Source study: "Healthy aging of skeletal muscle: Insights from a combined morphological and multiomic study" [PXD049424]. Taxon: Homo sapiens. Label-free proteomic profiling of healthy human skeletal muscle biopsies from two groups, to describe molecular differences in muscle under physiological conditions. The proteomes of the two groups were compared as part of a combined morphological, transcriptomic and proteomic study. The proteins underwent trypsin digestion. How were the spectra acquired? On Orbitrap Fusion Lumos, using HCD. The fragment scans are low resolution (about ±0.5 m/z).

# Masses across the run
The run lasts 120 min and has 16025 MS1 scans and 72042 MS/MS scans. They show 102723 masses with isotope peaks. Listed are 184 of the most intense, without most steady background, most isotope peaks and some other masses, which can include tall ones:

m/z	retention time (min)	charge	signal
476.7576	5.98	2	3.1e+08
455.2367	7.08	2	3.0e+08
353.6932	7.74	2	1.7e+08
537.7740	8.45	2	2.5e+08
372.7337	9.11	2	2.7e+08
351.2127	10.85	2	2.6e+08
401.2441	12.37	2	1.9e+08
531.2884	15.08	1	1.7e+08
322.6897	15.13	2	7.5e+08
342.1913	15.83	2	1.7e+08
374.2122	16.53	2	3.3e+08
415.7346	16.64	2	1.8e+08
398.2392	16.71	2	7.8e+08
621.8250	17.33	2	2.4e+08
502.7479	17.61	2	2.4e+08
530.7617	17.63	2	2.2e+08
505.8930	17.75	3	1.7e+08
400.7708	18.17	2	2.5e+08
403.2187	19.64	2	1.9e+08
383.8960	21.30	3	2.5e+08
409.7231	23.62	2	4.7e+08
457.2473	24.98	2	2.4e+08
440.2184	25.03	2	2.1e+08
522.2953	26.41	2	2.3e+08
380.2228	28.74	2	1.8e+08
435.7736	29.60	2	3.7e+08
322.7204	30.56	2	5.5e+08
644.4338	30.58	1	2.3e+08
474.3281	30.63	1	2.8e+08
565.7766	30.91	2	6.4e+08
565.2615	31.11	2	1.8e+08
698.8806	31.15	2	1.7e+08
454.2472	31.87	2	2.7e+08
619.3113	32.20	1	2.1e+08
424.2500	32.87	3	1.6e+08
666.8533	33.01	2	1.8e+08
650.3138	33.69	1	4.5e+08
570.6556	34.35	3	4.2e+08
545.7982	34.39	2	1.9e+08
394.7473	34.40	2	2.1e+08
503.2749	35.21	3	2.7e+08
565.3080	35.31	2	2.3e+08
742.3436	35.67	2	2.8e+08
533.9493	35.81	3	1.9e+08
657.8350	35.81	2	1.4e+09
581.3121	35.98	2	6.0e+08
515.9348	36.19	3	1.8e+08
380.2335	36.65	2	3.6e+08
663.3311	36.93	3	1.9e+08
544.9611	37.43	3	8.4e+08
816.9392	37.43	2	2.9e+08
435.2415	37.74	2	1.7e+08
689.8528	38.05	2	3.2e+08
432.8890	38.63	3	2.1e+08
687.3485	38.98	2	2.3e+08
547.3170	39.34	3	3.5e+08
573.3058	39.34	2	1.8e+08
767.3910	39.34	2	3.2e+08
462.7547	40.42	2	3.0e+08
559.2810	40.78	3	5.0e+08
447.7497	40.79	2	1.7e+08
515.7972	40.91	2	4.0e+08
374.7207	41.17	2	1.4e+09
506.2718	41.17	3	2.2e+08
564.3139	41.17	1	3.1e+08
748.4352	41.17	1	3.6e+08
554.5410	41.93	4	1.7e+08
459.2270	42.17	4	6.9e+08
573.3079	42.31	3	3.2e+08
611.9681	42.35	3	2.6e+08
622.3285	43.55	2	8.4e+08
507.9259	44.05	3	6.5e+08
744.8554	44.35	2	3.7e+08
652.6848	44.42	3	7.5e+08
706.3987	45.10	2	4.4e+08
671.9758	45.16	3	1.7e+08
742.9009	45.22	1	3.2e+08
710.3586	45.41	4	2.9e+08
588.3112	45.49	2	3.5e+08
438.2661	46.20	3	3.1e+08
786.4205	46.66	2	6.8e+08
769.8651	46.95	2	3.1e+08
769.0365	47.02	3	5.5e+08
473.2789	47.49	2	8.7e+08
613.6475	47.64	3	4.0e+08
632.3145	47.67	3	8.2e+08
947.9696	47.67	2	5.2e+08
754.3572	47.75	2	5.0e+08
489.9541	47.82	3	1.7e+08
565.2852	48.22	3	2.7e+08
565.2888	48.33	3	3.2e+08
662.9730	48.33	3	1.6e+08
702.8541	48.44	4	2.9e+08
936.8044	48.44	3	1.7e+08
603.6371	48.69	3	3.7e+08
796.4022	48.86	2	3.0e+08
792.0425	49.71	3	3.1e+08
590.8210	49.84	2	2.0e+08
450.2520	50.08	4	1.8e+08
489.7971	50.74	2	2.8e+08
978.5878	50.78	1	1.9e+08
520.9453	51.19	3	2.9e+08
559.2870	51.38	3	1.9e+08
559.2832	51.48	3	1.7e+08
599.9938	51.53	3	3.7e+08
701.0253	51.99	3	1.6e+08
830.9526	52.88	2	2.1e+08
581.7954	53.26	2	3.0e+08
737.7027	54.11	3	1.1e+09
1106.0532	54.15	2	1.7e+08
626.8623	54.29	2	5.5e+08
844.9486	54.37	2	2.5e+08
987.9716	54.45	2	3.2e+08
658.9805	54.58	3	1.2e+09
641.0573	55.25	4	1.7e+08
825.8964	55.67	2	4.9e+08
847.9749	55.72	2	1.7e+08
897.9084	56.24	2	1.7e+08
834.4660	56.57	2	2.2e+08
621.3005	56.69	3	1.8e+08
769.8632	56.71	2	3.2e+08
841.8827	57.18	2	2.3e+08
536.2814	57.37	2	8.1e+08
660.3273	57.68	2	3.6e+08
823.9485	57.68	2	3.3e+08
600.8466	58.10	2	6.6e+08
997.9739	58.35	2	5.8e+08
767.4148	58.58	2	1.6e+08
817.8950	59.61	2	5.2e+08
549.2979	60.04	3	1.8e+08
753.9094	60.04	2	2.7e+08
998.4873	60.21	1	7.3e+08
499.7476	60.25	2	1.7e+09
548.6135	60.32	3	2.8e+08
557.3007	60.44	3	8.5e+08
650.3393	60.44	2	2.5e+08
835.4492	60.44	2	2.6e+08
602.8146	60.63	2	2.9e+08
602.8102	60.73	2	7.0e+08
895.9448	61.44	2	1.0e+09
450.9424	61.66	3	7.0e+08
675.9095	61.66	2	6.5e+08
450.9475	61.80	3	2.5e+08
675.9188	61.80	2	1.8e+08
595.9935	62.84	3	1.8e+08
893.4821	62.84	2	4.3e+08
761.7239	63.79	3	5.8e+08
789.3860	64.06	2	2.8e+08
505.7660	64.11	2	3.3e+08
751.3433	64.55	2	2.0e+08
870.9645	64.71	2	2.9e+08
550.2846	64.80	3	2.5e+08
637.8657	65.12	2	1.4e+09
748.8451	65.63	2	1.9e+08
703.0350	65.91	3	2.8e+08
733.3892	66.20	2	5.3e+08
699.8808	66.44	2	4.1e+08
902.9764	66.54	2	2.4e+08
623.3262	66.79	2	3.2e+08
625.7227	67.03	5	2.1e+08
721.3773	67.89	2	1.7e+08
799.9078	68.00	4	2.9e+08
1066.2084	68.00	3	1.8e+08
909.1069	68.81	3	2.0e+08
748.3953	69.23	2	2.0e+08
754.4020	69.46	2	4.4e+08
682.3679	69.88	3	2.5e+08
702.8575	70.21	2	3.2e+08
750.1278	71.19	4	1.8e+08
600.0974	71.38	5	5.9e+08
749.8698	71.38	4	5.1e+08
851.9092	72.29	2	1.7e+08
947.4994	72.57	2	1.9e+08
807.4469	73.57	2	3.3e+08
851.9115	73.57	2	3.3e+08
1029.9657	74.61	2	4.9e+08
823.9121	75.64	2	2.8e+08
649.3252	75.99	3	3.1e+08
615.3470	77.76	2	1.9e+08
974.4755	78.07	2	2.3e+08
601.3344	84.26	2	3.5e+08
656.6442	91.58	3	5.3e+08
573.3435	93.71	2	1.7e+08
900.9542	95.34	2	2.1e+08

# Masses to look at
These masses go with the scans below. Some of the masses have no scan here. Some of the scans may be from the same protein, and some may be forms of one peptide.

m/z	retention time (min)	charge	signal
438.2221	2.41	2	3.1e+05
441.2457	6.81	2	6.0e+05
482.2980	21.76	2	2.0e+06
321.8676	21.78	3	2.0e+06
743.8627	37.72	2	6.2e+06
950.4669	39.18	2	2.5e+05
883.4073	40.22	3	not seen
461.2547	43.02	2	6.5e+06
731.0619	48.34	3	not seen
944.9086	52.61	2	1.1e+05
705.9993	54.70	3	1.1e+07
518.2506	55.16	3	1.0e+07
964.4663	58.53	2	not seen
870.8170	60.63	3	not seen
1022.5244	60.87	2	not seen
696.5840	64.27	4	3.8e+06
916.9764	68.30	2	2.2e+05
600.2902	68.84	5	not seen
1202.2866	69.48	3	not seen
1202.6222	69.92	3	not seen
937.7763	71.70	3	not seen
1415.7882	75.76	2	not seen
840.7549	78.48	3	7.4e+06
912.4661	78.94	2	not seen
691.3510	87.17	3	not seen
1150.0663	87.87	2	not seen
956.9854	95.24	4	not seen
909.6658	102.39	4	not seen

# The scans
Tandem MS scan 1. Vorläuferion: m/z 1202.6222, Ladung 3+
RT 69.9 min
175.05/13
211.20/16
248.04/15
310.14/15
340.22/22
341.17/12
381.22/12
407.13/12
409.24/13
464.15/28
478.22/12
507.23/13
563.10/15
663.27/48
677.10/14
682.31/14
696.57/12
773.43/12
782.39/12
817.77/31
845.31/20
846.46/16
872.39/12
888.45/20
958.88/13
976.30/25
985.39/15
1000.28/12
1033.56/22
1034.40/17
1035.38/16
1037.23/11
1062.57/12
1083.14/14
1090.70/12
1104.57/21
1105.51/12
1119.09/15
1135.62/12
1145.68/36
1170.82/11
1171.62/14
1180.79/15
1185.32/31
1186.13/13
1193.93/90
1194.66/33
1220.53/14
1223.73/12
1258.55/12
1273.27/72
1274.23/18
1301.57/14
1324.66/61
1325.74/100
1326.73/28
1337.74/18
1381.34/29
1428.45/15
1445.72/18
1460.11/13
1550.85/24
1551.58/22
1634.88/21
Explained peaks: 248.04 = y2; 478.22 = a5; 563.10 = y5; 663.27 = y12^2; 773.43 = y7-18; 817.77 = y15^2; 845.31 = b8; 888.45 = y8; 976.30 = y18^2; 1033.56 = y19^2 or a10; 1083.14 = y20^2; 1180.79 = b23-18^2; 1273.27 = y24^2; 1325.74 = y12; 1326.73 = y12 M+1; 1337.74 = y25^2; 1381.34 = y26^2; 1445.72 = y27^2; 1550.85 = y29^2; 1634.88 = y15
Interpretation: YGVGEPLESEPVLAVNPYGPPDPPKN(+0.98)PEVTTITK - 0.85

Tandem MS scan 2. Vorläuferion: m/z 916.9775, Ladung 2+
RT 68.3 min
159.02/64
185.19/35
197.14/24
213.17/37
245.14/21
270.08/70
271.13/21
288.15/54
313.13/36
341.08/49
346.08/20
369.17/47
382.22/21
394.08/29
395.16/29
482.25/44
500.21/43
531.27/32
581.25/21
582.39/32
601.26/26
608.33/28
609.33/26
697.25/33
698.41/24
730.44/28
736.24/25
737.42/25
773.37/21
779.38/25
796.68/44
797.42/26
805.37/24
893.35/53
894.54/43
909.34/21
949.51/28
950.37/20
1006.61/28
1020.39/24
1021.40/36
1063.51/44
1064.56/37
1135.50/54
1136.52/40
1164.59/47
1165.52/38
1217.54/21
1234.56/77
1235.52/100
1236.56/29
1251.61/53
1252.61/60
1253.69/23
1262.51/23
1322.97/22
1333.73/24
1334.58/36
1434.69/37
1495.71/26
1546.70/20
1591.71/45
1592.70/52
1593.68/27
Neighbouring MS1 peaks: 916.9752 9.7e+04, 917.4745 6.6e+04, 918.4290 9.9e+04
Explained peaks: 159.02 = imm. W; 185.19 = a2; 213.17 = b2; 382.22 = b3-17; 394.08 = y3; 482.25 = b4-18; 500.21 = b4; 581.25 = b5-18; 608.33 = y5; 698.41 = b6; 736.24 = y6; 949.51 = y8; 950.37 = y8 M+1; 1020.39 = y9; 1135.50 = y10; 1136.52 = y10 M+1; 1217.54 = y11-17; 1234.56 = y11; 1333.73 = y12; 1434.69 = y13
Interpretation: LVWTVVDANVQTLSC(+57.02)K - 0.90

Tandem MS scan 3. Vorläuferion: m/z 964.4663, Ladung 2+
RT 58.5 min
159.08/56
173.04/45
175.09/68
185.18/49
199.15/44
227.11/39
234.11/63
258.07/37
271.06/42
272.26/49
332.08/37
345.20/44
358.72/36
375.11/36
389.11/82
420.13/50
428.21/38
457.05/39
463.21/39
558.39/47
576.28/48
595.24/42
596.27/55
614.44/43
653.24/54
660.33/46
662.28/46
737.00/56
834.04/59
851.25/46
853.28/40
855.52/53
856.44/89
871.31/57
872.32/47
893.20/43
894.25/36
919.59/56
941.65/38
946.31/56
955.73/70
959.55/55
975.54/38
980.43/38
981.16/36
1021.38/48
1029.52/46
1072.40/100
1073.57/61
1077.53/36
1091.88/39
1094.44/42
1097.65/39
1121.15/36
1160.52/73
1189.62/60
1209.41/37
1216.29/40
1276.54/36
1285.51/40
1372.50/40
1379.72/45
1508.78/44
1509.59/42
Explained peaks: 159.08 = imm. W; 234.11 = y2; 271.06 = b2; 420.13 = y3; 457.05 = b4; 856.44 = b8; 955.73 = parent-18^2; 975.54 = y8; 1072.40 = y9; 1073.57 = y9 M+1; 1285.51 = y11; 1372.50 = y12; 1379.72 = b13; 1508.78 = b14; 1509.59 = b14 M+1
Interpretation: (+27.99)-LEADVSGRPPPTMEWSK - 0.85

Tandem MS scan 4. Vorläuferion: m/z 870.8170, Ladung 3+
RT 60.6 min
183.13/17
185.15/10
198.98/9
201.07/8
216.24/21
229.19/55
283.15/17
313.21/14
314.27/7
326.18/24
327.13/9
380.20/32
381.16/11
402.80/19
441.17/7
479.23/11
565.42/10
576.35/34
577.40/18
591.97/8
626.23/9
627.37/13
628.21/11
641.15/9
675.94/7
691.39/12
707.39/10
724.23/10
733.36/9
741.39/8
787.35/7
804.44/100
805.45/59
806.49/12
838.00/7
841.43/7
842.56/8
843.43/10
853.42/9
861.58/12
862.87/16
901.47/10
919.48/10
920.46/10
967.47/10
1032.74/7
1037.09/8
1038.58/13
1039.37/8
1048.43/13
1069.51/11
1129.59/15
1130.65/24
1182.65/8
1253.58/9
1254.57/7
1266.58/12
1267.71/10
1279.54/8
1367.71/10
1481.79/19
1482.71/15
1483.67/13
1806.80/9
Explained peaks: 216.24 = b2; 229.19 = y2; 313.21 = b3; 402.80 = y8^2; 565.42 = y11^2; 591.97 = b11^2; 627.37 = b12^2; 707.39 = y7; 741.39 = b14^2; 787.35 = y8-17; 804.44 = y8; 805.45 = y8 M+1; 841.43 = b8; 901.47 = y9-18; 919.48 = y9; 1032.74 = y10; 1069.51 = b10; 1129.59 = y11; 1182.65 = b11; 1481.79 = b14; 1482.71 = b14 M+1
Interpretation: SKPSKPSEPMLALDPIDPPGKPVPL - 0.90

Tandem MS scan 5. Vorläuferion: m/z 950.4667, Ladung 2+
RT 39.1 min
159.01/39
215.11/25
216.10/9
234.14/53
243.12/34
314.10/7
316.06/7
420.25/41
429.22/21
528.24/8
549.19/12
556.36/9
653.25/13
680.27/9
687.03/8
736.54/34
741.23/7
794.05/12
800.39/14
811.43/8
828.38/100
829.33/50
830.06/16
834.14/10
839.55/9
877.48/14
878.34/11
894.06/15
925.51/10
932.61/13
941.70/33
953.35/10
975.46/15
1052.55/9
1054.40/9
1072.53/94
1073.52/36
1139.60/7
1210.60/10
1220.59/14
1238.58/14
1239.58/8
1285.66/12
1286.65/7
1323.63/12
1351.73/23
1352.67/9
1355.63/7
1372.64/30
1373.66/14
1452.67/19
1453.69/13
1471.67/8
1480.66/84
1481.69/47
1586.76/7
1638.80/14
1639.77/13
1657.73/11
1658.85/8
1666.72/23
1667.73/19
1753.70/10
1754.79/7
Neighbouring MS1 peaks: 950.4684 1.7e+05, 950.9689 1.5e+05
Relative to scan 3, this peptide measures about 28.00 Da lighter. Shared peaks include that scan's y2, y3, y8, y9, y11 and y12. Shifted by that mass: that scan's b2 to 243.12, b4 to 429.22, b8 to 828.38, b13 to 1351.73, b14 to 1480.66.
Explained peaks: 159.01 = imm. W; 215.11 = a2; 234.14 = y2; 243.12 = b2; 314.10 = b3; 420.25 = y3; 429.22 = b4; 528.24 = b5; 549.19 = y4; 680.27 = y5; 687.03 = y12^2; 736.54 = y13^2; 794.05 = y14^2; 800.39 = a8; 811.43 = b8-17; 828.38 = b8; 829.33 = b8 M+1; 834.14 = b15^2; 877.48 = b16^2; 894.06 = y16^2; 925.51 = b9; 941.70 = parent-18^2; 975.46 = y8; 1054.40 = y9-18; 1072.53 = y9; 1073.52 = y9 M+1; 1210.60 = y10-18; 1220.59 = b12; 1285.66 = y11; 1286.65 = y11 M+1; 1323.63 = a13; 1351.73 = b13; 1352.67 = b13 M+1; 1355.63 = y12-17; 1372.64 = y12; 1373.66 = y12 M+1; 1452.67 = a14; 1471.67 = y13; 1480.66 = b14; 1481.69 = b14 M+1; 1586.76 = y14; 1638.80 = a15; 1657.73 = y15; 1658.85 = y15 M+1; 1666.72 = b15; 1667.73 = b15 M+1; 1753.70 = b16; 1754.79 = b16 M+1
Interpretation: LEADVSGRPPPTMEWSK - 0.99

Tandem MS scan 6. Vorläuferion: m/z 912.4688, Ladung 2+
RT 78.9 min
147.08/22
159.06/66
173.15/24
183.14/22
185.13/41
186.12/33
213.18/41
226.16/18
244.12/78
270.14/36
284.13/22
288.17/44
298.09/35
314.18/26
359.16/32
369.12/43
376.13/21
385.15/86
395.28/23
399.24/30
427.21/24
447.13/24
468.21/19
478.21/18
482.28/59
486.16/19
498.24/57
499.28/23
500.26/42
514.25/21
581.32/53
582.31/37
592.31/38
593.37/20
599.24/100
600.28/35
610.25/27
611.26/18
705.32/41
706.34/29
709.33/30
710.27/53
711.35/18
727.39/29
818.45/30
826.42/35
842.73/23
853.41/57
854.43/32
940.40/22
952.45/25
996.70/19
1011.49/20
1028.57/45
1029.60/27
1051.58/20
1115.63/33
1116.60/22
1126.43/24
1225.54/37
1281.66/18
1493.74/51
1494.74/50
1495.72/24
Relative to scan 2, the neutral mass is about 9.02 Da lighter. Shared peaks include scan 2's b2 and b4. Shifted by that mass: that scan's y3 to 385.15, y5 to 599.24, y6 to 727.39, y8 to 940.40, y9 to 1011.49.
Explained peaks: 147.08 = y1; 159.06 = imm. W; 185.13 = a2; 213.18 = b2; 298.09 = y2; 385.15 = y3; 399.24 = b3; 482.28 = b4-18; 498.24 = y4; 499.28 = y4 M+1; 500.26 = b4; 581.32 = b5-18; 599.24 = y5; 600.28 = y5 M+1; 709.33 = y6-18; 727.39 = y6; 826.42 = y7; 940.40 = y8; 1011.49 = y9; 1126.43 = y10; 1225.54 = y11
Interpretation: LVWTVVDANVQTLSC(+47.98)K - 0.90

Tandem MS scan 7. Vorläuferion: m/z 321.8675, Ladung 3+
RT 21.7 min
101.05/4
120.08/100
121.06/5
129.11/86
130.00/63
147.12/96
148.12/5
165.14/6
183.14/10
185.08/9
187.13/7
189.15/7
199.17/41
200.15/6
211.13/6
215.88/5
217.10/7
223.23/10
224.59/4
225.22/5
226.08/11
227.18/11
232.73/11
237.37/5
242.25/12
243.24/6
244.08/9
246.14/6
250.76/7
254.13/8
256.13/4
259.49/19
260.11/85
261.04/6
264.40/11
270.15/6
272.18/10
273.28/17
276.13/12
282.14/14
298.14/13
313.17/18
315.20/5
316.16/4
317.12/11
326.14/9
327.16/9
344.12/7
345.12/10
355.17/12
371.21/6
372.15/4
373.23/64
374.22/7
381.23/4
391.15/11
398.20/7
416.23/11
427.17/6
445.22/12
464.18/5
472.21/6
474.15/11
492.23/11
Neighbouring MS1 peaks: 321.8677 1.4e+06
Explained peaks: 120.08 = imm. F; 129.11 = y1-18; 147.12 = y1; 260.11 = y2; 276.13 = b2; 373.23 = y3; 391.15 = b3; 474.15 = b4-18; 492.23 = b4
Interpretation: FKDTVILK - 0.99

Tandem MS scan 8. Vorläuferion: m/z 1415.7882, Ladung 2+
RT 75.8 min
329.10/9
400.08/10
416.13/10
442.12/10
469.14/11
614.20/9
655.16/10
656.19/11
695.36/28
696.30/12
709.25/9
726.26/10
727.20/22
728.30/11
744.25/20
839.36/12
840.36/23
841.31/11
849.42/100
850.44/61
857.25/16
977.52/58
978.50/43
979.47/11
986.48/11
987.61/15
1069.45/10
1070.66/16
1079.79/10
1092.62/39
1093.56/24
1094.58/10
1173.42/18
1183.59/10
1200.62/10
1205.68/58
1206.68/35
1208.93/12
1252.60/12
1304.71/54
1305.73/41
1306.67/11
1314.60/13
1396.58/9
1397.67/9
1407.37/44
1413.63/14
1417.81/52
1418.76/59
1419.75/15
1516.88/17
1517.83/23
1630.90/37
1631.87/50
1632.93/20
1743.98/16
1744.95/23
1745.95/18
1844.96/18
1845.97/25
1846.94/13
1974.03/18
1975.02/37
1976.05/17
Explained peaks: 329.10 = b3; 400.08 = y4; 416.13 = b4; 469.14 = b5-18; 655.16 = b7-18; 656.19 = b7-17; 695.36 = y7; 696.30 = y7 M+1; 726.26 = b8-18; 727.20 = b8-17; 728.30 = b8-17 M+1; 744.25 = b8; 839.36 = b9-18; 840.36 = b9-17; 841.31 = b9-17 M+1; 849.42 = y9; 850.44 = y9 M+1; 857.25 = b9; 977.52 = y10; 978.50 = y10 M+1; 986.48 = b10; 987.61 = y19^2; 1069.45 = b11-18; 1079.79 = y21^2; 1092.62 = y11; 1093.56 = y11 M+1; 1183.59 = b12-17; 1200.62 = b12; 1205.68 = y12; 1206.68 = y12 M+1; 1304.71 = y13; 1305.73 = y13 M+1; 1314.60 = b13; 1396.58 = b14-17; 1397.67 = b14-17 M+1; 1413.63 = b14; 1417.81 = y14; 1516.88 = y15; 1630.90 = y16; 1743.98 = y17; 1844.96 = y18; 1845.97 = y18 M+1; 1974.03 = y19
Interpretation: LTNSAGEAIETLNVIVLDKPGPPTGPVK - 0.99

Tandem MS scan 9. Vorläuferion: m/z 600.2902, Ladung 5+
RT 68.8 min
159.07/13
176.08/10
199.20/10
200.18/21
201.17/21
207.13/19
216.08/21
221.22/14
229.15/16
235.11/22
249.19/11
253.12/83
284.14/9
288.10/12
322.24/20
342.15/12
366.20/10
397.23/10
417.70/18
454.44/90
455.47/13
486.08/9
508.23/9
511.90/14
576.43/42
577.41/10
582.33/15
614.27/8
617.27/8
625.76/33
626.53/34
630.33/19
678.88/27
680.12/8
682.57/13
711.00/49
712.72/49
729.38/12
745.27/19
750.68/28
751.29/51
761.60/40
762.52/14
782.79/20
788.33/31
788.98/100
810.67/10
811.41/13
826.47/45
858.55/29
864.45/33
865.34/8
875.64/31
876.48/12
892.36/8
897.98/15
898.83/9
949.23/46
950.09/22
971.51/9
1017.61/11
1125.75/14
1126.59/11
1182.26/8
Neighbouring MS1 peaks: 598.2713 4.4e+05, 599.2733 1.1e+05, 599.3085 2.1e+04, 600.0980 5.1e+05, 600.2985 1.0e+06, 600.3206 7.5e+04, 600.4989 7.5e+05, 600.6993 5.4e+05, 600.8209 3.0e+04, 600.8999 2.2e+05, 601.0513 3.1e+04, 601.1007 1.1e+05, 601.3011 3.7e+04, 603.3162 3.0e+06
Explained peaks: 159.07 = b2; 288.10 = b3-18; 322.24 = y2; 454.44 = y6^2; 508.23 = y12^3; 511.90 = y7^2; 576.43 = y8^2; 614.27 = y4; 617.27 = b6-18; 625.76 = y9^2; 678.88 = y16^3; 682.57 = y10^2; 711.00 = y11^2; 712.72 = y17^3; 761.60 = y12^2; 826.47 = y20^3; 864.45 = y21^3; 875.64 = y14^2; 949.23 = y15^2; 1017.61 = y16^2; 1125.75 = y18^2; 1182.26 = y19^2
Interpretation: ASFTN(+0.98)IIDTHFEVTGLVEDHRYEFR - 0.60; ASFTNIIDTHFEVTGLVEDHRYEFR picked at isotope +1 - 0.20

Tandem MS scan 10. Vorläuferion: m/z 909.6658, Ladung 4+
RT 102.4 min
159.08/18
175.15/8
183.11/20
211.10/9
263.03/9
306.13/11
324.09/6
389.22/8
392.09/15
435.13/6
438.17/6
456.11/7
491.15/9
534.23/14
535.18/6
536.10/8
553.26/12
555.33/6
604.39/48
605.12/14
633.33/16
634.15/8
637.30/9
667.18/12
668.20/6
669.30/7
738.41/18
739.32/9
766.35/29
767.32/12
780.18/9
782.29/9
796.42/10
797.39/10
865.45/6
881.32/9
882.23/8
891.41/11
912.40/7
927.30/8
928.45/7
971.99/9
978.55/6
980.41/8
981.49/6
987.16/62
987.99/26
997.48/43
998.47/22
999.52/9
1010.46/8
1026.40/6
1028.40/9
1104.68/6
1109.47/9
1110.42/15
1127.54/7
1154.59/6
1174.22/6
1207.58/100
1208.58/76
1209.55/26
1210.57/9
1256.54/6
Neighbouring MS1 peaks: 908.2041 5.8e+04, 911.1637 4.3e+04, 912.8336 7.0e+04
Explained peaks: 159.08 = imm. W; 175.15 = y1; 263.03 = b2; 306.13 = y2; 392.09 = b3; 435.13 = y3; 491.15 = b4; 534.23 = y4; 535.18 = y4 M+1; 604.39 = y10^2; 633.33 = y5; 634.15 = y5 M+1; 637.30 = a6; 780.18 = b7; 796.42 = y6; 927.30 = b8; 980.41 = y8-17; 981.49 = y8-17 M+1; 987.16 = y18^2; 997.48 = y8; 1026.40 = b9; 1109.47 = b10-18; 1110.42 = y9 or b10-17; 1207.58 = y10; 1208.58 = y10 M+1; 1256.54 = b11-18
Interpretation: FDEVSSDFVTFSWDPPENDGGVPISNYVVEMR picked at isotope +1 - 0.98

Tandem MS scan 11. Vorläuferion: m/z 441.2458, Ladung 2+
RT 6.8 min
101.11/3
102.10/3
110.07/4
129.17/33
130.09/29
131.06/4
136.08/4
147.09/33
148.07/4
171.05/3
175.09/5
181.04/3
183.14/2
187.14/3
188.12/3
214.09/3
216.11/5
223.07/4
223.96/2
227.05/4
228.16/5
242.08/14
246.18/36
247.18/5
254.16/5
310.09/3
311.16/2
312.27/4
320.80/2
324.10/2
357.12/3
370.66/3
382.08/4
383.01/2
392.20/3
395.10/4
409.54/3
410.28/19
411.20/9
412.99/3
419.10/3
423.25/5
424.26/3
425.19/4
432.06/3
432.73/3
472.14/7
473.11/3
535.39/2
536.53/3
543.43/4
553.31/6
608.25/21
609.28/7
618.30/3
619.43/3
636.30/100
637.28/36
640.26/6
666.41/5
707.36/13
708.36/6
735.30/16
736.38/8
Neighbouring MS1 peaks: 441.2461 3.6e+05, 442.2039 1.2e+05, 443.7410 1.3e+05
Explained peaks: 129.17 = y1-18; 147.09 = y1; 214.09 = a2; 242.08 = b2; 246.18 = y2; 392.20 = b4-18; 410.28 = b4; 608.25 = a6; 618.30 = b6-18; 636.30 = b6; 637.28 = b6 M+1; 640.26 = y6; 707.36 = a7; 735.30 = b7; 736.38 = b7 M+1
Interpretation: (+27.99)-GRPAPEVK - 0.80

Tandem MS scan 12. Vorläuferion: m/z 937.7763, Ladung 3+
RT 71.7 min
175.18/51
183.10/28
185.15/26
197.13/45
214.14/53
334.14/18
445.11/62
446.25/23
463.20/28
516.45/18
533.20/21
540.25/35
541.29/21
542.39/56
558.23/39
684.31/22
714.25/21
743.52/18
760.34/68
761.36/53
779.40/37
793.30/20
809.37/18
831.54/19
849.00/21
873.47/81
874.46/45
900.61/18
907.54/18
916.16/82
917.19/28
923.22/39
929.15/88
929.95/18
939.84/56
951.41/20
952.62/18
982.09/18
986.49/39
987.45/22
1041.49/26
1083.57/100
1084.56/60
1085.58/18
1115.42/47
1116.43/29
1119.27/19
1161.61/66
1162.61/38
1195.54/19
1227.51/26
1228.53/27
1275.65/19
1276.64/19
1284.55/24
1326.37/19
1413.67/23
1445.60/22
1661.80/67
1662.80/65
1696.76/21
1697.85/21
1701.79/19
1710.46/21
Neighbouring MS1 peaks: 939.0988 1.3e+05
Explained peaks: 175.18 = y1; 334.14 = b3; 445.11 = b4-18; 446.25 = b4-18 M+1; 463.20 = b4; 540.25 = y4; 542.39 = y9^2; 558.23 = b9^2 or b5-18; 760.34 = y6; 793.30 = b14^2; 849.00 = y16^2; 873.47 = y7; 874.46 = y7 M+1; 982.09 = y18^2; 986.49 = y8; 987.45 = y8 M+1; 1083.57 = y9; 1084.56 = y9 M+1; 1115.42 = b9; 1116.43 = b9 M+1; 1227.51 = y11; 1284.55 = y12; 1696.76 = y16; 1697.85 = y16 M+1
Interpretation: DSMT(+27.99)ISWHEPLSDGGSPILGYHVER - 0.70; (+27.99)-DSMTISWHEPLSDGGSPILGYHVER - 0.10
These differ only in where the modification sits.

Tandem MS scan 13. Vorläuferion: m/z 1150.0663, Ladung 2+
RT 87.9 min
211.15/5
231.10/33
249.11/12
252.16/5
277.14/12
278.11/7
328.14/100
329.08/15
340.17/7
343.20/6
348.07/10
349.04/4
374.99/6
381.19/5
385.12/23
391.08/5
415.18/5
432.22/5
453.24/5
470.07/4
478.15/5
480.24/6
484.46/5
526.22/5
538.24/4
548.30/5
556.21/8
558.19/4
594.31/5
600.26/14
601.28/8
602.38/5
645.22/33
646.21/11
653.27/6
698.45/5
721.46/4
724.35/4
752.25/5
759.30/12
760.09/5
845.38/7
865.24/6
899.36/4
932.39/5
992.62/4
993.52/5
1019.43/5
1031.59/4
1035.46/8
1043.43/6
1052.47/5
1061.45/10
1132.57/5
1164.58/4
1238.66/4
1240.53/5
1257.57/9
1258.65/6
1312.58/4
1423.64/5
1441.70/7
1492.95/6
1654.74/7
Explained peaks: 231.10 = y2; 328.14 = y3; 385.12 = y4; 478.15 = a5; 548.30 = y5; 645.22 = y6; 646.21 = y6 M+1; 698.45 = b7-18; 759.30 = y7; 845.38 = b8; 932.39 = b9; 1043.43 = b10-18; 1061.45 = b10; 1238.66 = y12; 1257.57 = b12; 1258.65 = b12 M+1; 1423.64 = b14-18; 1441.70 = b14; 1654.74 = b16
Interpretation: YGVGEPLESEPVLAVNPYGPPD - 0.99

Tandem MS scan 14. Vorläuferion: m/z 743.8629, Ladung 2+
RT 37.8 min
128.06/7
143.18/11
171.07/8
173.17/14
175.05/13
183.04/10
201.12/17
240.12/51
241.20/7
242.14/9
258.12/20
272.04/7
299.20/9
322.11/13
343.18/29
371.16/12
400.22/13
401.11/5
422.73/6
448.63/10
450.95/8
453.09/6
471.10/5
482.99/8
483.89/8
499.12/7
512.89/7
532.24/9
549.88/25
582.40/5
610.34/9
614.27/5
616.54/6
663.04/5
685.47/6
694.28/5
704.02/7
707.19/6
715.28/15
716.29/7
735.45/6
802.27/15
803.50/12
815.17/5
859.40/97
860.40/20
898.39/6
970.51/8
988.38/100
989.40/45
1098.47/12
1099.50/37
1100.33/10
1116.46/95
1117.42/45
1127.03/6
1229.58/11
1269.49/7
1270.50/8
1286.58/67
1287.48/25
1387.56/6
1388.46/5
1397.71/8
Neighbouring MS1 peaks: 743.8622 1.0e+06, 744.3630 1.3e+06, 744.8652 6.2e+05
Explained peaks: 173.17 = a2; 175.05 = y1; 183.04 = b2-18; 201.12 = b2; 240.12 = b3-18; 258.12 = b3; 322.11 = y2; 343.18 = a4; 371.16 = b4; 471.10 = a5; 499.12 = b5; 549.88 = y9-18^2; 610.34 = b6-18; 614.27 = y4; 694.28 = y12^2; 715.28 = y5; 716.29 = y5 M+1; 802.27 = y6; 859.40 = y7; 860.40 = y7 M+1; 988.38 = y8; 989.40 = y8 M+1; 1098.47 = y9-18; 1116.46 = y9; 1117.42 = y9 M+1; 1229.58 = y10; 1269.49 = y11-17; 1286.58 = y11; 1287.48 = y11 M+1; 1387.56 = y12; 1388.46 = y12 M+1
Interpretation: VTGLQEGSTYEFR - 0.99

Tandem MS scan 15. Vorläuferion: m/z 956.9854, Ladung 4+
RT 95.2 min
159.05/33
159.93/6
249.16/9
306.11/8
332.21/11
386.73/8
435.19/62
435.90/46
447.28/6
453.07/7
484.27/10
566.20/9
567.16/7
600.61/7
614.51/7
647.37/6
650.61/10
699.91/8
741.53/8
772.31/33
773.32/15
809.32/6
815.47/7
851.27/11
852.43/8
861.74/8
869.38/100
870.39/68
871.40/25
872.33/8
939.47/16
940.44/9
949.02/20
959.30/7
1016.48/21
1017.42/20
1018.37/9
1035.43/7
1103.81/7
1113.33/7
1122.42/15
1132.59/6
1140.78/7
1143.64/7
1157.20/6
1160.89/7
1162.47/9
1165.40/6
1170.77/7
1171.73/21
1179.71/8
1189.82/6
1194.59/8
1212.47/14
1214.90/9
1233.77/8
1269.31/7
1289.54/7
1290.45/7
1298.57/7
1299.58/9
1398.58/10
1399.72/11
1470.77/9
Explained peaks: 159.05 = imm. W; 332.21 = y4; 386.73 = y8^2; 435.19 = y9^2; 447.28 = y5; 484.27 = b4; 650.61 = b13^2; 772.31 = y8; 773.32 = y8 M+1; 851.27 = y9-18; 869.38 = y9; 870.39 = y9 M+1; 1016.48 = y10; 1162.47 = b22^2; 1212.47 = b23^2; 1289.54 = y12; 1290.45 = y12 M+1; 1299.58 = b13 or y24^2; 1398.58 = b14
Interpretation: VLDRPGPPEGPLAVTEVTSEKC(+47.98)VLSWFPPLDDGGAK - 0.30

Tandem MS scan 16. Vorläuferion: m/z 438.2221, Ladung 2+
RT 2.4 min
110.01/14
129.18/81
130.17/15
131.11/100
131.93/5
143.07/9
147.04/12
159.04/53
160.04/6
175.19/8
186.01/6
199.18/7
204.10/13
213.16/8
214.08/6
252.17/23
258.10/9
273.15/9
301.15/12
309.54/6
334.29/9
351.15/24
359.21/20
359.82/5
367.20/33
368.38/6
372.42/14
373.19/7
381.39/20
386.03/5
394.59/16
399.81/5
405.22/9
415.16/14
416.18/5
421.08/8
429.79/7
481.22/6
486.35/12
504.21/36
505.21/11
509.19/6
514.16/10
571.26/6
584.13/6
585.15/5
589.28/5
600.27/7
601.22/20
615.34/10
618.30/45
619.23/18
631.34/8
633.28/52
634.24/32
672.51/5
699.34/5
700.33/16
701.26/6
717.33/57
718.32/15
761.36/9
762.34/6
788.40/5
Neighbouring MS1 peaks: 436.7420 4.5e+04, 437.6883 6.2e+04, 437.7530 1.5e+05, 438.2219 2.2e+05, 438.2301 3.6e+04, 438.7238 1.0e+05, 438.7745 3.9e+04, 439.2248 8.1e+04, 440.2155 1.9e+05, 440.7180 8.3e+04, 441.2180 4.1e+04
Explained peaks: 110.01 = imm. H; 131.11 = a2; 147.04 = y1; 159.04 = b2; 186.01 = y2-18; 204.10 = y2; 258.10 = b3; 359.21 = y6^2; 367.20 = y3; 368.38 = y3 M+1; 394.59 = y7^2; 481.22 = a5; 504.21 = y4; 505.21 = y4 M+1; 509.19 = b5; 600.27 = y5-18; 601.22 = y5-17; 618.30 = y5; 619.23 = y5 M+1; 699.34 = y6-18; 700.33 = y6-17; 717.33 = y6; 718.32 = y6 M+1; 788.40 = y7
Interpretation: SAVNHYGK - 0.99

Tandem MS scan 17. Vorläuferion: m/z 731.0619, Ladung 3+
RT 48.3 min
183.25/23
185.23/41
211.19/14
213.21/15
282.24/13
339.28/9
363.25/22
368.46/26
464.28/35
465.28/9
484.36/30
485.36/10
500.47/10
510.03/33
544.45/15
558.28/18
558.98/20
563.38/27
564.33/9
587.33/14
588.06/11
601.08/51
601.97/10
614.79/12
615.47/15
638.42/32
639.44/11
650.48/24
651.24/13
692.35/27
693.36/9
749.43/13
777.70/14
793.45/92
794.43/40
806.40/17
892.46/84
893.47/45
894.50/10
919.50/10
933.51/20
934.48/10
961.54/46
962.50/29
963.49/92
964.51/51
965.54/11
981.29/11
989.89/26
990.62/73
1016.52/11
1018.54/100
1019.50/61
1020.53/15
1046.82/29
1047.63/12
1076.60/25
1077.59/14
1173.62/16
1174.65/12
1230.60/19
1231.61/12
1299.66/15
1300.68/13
Explained peaks: 185.23 = a2; 213.21 = b2; 282.24 = y5^2 or b5-18^2; 363.25 = y3; 368.46 = b7^2; 464.28 = y4; 465.28 = y4 M+1; 484.36 = b4; 485.36 = b4 M+1; 510.03 = b10^2; 558.28 = b11^2; 563.38 = y5; 587.33 = y11^2; 614.79 = b12^2; 638.42 = b6; 639.44 = b6 M+1; 650.48 = b13^2; 692.35 = y6; 693.36 = y6 M+1; 777.70 = y15^2; 793.45 = y7; 794.43 = y7 M+1; 892.46 = y8; 893.47 = y8 M+1; 933.51 = a9; 961.54 = b9; 962.50 = b9 M+1; 963.49 = y9; 964.51 = y9 M+1; 989.89 = y19^2; 1018.54 = b10; 1019.50 = b10 M+1; 1046.82 = y20^2; 1076.60 = y10; 1077.59 = y10 M+1; 1173.62 = y11; 1174.65 = y11 M+1; 1230.60 = y12; 1231.61 = y12 M+1; 1299.66 = b13; 1300.68 = b13 M+1
Interpretation: VLDRPGPPEGPLAVTEVTSEK - 0.99

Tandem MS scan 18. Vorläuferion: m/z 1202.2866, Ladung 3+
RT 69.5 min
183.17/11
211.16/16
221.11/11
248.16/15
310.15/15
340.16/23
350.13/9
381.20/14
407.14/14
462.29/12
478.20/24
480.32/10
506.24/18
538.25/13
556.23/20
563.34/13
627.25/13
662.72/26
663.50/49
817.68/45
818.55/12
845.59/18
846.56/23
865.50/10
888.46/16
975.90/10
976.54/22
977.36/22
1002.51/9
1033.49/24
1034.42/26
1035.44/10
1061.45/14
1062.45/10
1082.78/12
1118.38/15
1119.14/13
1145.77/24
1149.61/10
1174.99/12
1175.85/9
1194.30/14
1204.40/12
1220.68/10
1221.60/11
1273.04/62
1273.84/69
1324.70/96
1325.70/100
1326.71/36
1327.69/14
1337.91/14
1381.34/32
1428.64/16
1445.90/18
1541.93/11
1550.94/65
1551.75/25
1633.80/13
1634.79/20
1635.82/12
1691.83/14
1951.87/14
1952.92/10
Against scan 1, the neutral mass is about 1.01 Da lighter. The peaks in common include that scan's b8, y2, y5, y8, y15^2, y18^2, y20^2 and y24^2.
Explained peaks: 221.11 = b2; 248.16 = y2; 462.29 = y4; 478.20 = a5; 506.24 = b5; 563.34 = y5; 817.68 = y15^2; 845.59 = b8; 888.46 = y8; 975.90 = y18^2; 1002.51 = y9; 1033.49 = y19^2 or a10; 1061.45 = b10; 1062.45 = b10 M+1; 1082.78 = y20^2; 1118.38 = y21^2; 1174.99 = y22^2; 1273.04 = y24^2; 1324.70 = y12; 1325.70 = y12 M+1; 1633.80 = y15
Interpretation: YGVGEPLESEPVLAVNPYGPPDPPKNPEVTTITK - 0.99

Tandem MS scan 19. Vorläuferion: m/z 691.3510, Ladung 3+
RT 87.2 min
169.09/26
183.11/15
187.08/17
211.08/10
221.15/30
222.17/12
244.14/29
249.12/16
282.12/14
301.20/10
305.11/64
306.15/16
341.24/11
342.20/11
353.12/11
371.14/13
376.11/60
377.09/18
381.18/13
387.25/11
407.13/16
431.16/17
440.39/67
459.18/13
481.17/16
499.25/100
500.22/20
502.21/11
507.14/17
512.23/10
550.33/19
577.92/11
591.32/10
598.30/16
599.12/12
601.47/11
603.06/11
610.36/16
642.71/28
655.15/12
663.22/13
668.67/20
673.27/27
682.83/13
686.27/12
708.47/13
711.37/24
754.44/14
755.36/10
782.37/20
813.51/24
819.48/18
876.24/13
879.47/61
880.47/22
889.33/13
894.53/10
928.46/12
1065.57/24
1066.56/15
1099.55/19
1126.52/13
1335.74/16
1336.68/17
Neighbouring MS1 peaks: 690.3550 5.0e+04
Explained peaks: 244.14 = y2; 305.11 = b2; 376.11 = b3; 377.09 = b3 M+1; 440.39 = y9^2; 499.25 = y5; 500.22 = y5 M+1; 507.14 = b4; 598.30 = y6; 682.83 = y14^2; 711.37 = y7; 782.37 = y8; 879.47 = y9; 880.47 = y9 M+1; 1065.57 = y11; 1066.56 = y11 M+1
Interpretation: (+27.99)-IYAMNSEGLGEPALVPGTPK - 0.90

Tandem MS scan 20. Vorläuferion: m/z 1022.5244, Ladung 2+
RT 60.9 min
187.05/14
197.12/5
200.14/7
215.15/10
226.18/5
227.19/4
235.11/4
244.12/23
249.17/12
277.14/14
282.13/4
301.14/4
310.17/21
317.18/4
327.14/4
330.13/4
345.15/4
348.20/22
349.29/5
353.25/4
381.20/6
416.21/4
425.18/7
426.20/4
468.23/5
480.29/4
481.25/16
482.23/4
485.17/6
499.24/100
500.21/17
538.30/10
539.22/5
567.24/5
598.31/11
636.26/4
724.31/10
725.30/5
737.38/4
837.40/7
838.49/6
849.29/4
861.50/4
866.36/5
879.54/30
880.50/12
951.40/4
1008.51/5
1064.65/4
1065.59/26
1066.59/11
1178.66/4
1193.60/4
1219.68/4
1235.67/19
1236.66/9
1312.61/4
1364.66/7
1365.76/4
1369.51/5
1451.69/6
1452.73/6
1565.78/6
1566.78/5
Relative to scan 19, this peptide measures about 28.00 Da lighter. The peaks in common include that scan's y2, y5, y6, y9 and y11. Shifted by that mass: that scan's b2 to 277.14, b3 to 348.20.
Explained peaks: 226.18 = y2-18; 244.12 = y2; 249.17 = a2; 277.14 = b2; 327.14 = y3-18; 330.13 = b3-18; 345.15 = y3; 348.20 = b3; 481.25 = y5-18; 499.24 = y5; 500.21 = y5 M+1; 598.31 = y6; 849.29 = b8-17; 861.50 = y9-18; 866.36 = b8; 879.54 = y9; 880.50 = y9 M+1; 951.40 = a9; 1008.51 = y10; 1065.59 = y11; 1066.59 = y11 M+1; 1178.66 = y12; 1235.67 = y13; 1236.66 = y13 M+1; 1364.66 = y14; 1365.76 = y14 M+1; 1451.69 = y15; 1452.73 = y15 M+1; 1565.78 = y16; 1566.78 = y16 M+1
Interpretation: IYAMNSEGLGEPALVPGTPK - 0.99

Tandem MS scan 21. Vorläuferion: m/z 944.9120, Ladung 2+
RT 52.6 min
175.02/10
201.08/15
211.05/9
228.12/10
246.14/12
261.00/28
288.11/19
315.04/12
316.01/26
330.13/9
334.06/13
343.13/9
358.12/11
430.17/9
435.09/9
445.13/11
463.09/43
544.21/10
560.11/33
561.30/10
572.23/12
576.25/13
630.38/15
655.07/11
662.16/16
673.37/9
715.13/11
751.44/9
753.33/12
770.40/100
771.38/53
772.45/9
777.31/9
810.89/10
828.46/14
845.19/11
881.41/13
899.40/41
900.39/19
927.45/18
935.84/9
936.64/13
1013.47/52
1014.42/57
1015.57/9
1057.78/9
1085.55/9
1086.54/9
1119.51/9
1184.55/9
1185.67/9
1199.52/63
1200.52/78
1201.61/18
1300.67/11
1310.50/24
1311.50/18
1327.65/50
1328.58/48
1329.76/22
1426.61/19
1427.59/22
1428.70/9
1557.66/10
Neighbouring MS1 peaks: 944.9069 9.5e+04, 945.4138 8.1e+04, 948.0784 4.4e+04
Explained peaks: 175.02 = a2 or y1; 316.01 = b3-18; 334.06 = b3; 358.12 = y4; 435.09 = a4; 445.13 = b4-18; 463.09 = b4; 544.21 = b5-18; 560.11 = y6; 561.30 = y6 M+1; 673.37 = y7; 753.33 = y8-17; 770.40 = y8; 771.38 = y8 M+1; 881.41 = y9-18; 899.40 = y9; 900.39 = y9 M+1; 935.84 = parent-18^2; 1013.47 = y10; 1119.51 = b9; 1199.52 = y11; 1327.65 = y12; 1328.58 = y12 M+1; 1426.61 = y13
Interpretation: DSMEVQWNEPISDGGS(-18.01)R - 0.50; DSMEVQWNEPISD(-18.01)GGSR - 0.25; DSMEVQWNEPIS(-18.01)DGGSR - 0.10
These differ only in where the modification sits.

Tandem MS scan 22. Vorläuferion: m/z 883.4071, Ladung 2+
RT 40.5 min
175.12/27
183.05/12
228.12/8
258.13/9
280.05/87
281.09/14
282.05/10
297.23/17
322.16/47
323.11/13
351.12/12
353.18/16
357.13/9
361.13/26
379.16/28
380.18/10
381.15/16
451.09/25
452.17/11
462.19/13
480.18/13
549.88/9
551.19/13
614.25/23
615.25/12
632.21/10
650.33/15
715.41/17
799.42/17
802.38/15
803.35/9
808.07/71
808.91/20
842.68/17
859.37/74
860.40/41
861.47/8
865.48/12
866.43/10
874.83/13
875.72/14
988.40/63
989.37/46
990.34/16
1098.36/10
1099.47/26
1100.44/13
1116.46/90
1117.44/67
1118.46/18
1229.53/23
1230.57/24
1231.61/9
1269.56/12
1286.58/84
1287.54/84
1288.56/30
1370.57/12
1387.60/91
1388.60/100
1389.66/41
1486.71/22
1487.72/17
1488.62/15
Relative to scan 14, the neutral mass is about 279.09 Da heavier. The peaks in common include that scan's y5, y6, y7, y8, y9, y10, y11 and y12. Shifted by that mass: that scan's b2 to 480.18 (b4 here), b4 to 650.33 (b6 here).
Explained peaks: 175.12 = y1; 280.05 = b2; 322.16 = y2; 351.12 = a3; 361.13 = b3-18; 379.16 = b3; 380.18 = b3 M+1; 451.09 = y3; 462.19 = b4-18; 480.18 = b4; 549.88 = y9-18^2; 614.25 = y4; 615.25 = y4 M+1; 632.21 = b6-18; 650.33 = b6; 715.41 = y5; 802.38 = y6; 803.35 = y6 M+1; 808.07 = y14^2; 859.37 = y7; 860.40 = y7 M+1; 988.40 = y8; 989.37 = y8 M+1; 1099.47 = y9-17; 1100.44 = y9-17 M+1; 1116.46 = y9; 1117.44 = y9 M+1; 1229.53 = y10; 1269.56 = y11-17; 1286.58 = y11; 1370.57 = y12-17; 1387.60 = y12; 1486.71 = y13; 1487.72 = y13 M+1
Interpretation: C(+47.98)KVTGLQEGSTYEFR - 0.80

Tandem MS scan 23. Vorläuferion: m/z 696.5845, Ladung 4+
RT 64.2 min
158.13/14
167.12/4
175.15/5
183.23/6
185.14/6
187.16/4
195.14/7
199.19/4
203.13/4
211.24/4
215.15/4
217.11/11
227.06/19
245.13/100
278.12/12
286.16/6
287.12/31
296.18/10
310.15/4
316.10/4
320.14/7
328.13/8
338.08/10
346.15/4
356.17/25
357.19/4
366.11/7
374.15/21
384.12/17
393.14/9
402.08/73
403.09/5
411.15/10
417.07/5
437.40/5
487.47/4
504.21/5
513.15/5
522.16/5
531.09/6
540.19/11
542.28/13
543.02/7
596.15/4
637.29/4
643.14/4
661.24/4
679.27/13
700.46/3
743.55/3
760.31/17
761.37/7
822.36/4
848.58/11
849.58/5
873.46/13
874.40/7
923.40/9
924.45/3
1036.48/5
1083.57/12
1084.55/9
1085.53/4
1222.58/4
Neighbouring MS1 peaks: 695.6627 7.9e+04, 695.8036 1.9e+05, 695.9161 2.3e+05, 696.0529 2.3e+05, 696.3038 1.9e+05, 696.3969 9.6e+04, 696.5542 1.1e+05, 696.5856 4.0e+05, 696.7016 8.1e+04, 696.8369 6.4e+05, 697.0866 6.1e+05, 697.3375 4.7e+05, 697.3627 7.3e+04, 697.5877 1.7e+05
Explained peaks: 158.13 = y1-17; 203.13 = b2; 286.16 = y2-18; 287.12 = y2-17; 316.10 = b3-18; 411.15 = b7^2; 417.07 = b4-18; 522.16 = y4-18; 540.19 = y4; 542.28 = y9^2; 700.46 = y13^2; 760.31 = y6; 761.37 = y6 M+1; 873.46 = y7; 874.40 = y7 M+1; 1083.57 = y9; 1084.55 = y9 M+1
Interpretation: DSMTISWHEPLSDGGSPILGYHVER - 0.90

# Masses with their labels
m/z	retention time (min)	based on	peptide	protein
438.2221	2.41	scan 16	SAVNHYGK	TTN
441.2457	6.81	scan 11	(+27.99)-GRPAPEVK (uncertain)	TTN, if the peptide is right
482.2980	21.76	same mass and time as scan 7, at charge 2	FKDTVILK	TTN
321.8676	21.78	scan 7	FKDTVILK	TTN
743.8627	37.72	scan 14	VTGLQEGSTYEFR	TTN
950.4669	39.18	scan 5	LEADVSGRPPPTMEWSK	TTN
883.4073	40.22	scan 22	C(+47.98)KVTGLQEGSTYEFR (uncertain)	TTN, if the peptide is right
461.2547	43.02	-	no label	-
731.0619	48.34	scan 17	VLDRPGPPEGPLAVTEVTSEK	TTN
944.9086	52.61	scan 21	DSMEVQWNEPISDGGS(-18.01)R (site uncertain)	TTN
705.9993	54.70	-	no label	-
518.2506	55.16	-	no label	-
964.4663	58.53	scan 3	(+27.99)-LEADVSGRPPPTMEWSK	TTN
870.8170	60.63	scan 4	SKPSKPSEPMLALDPIDPPGKPVPL	TTN
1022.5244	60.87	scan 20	IYAMNSEGLGEPALVPGTPK	TTN
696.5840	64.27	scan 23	DSMTISWHEPLSDGGSPILGYHVER	TTN
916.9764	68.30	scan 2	LVWTVVDANVQTLSC(+57.02)K	TTN
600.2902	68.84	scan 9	ASFTN(+0.98)IIDTHFEVTGLVEDHRYEFR (modification uncertain)	TTN
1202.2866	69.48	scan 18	YGVGEPLESEPVLAVNPYGPPDPPKNPEVTTITK	TTN
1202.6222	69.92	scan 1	YGVGEPLESEPVLAVNPYGPPDPPKN(+0.98)PEVTTITK	TTN
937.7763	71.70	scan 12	DSMT(+27.99)ISWHEPLSDGGSPILGYHVER (uncertain)	TTN, if the peptide is right
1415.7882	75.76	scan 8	LTNSAGEAIETLNVIVLDKPGPPTGPVK	TTN
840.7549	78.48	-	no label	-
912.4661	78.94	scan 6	LVWTVVDANVQTLSC(+47.98)K	TTN
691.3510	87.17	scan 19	(+27.99)-IYAMNSEGLGEPALVPGTPK	TTN
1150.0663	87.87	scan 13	YGVGEPLESEPVLAVNPYGPPD	TTN
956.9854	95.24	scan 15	VLDRPGPPEGPLAVTEVTSEKC(+47.98)VLSWFPPLDDGGAK (only a guess)	TTN, if the peptide is right
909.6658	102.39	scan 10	FDEVSSDFVTFSWDPPENDGGVPISNYVVEMR picked at isotope +1	TTN

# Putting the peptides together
- Scans 1, 2, 3, 4, 5, 6, 7, 8, 9, 10, 13, 14, 16, 17, 18, 19, 20, 21 and 23: 15 peptides of Titin (TTN, Q8WZ42). These scans cover residues 21474-21481, 21560-21572, 22095-22126, 22200-22224, 22269-22293, 22394-22401, 22408-22424, 22478-22498, 22562-22595, 22758-22777, 23149-23176, 23282-23298, 23415-23439 and 23609-23624 of its 34350 residues. Scans 11, 12, 15 and 22 may belong here too.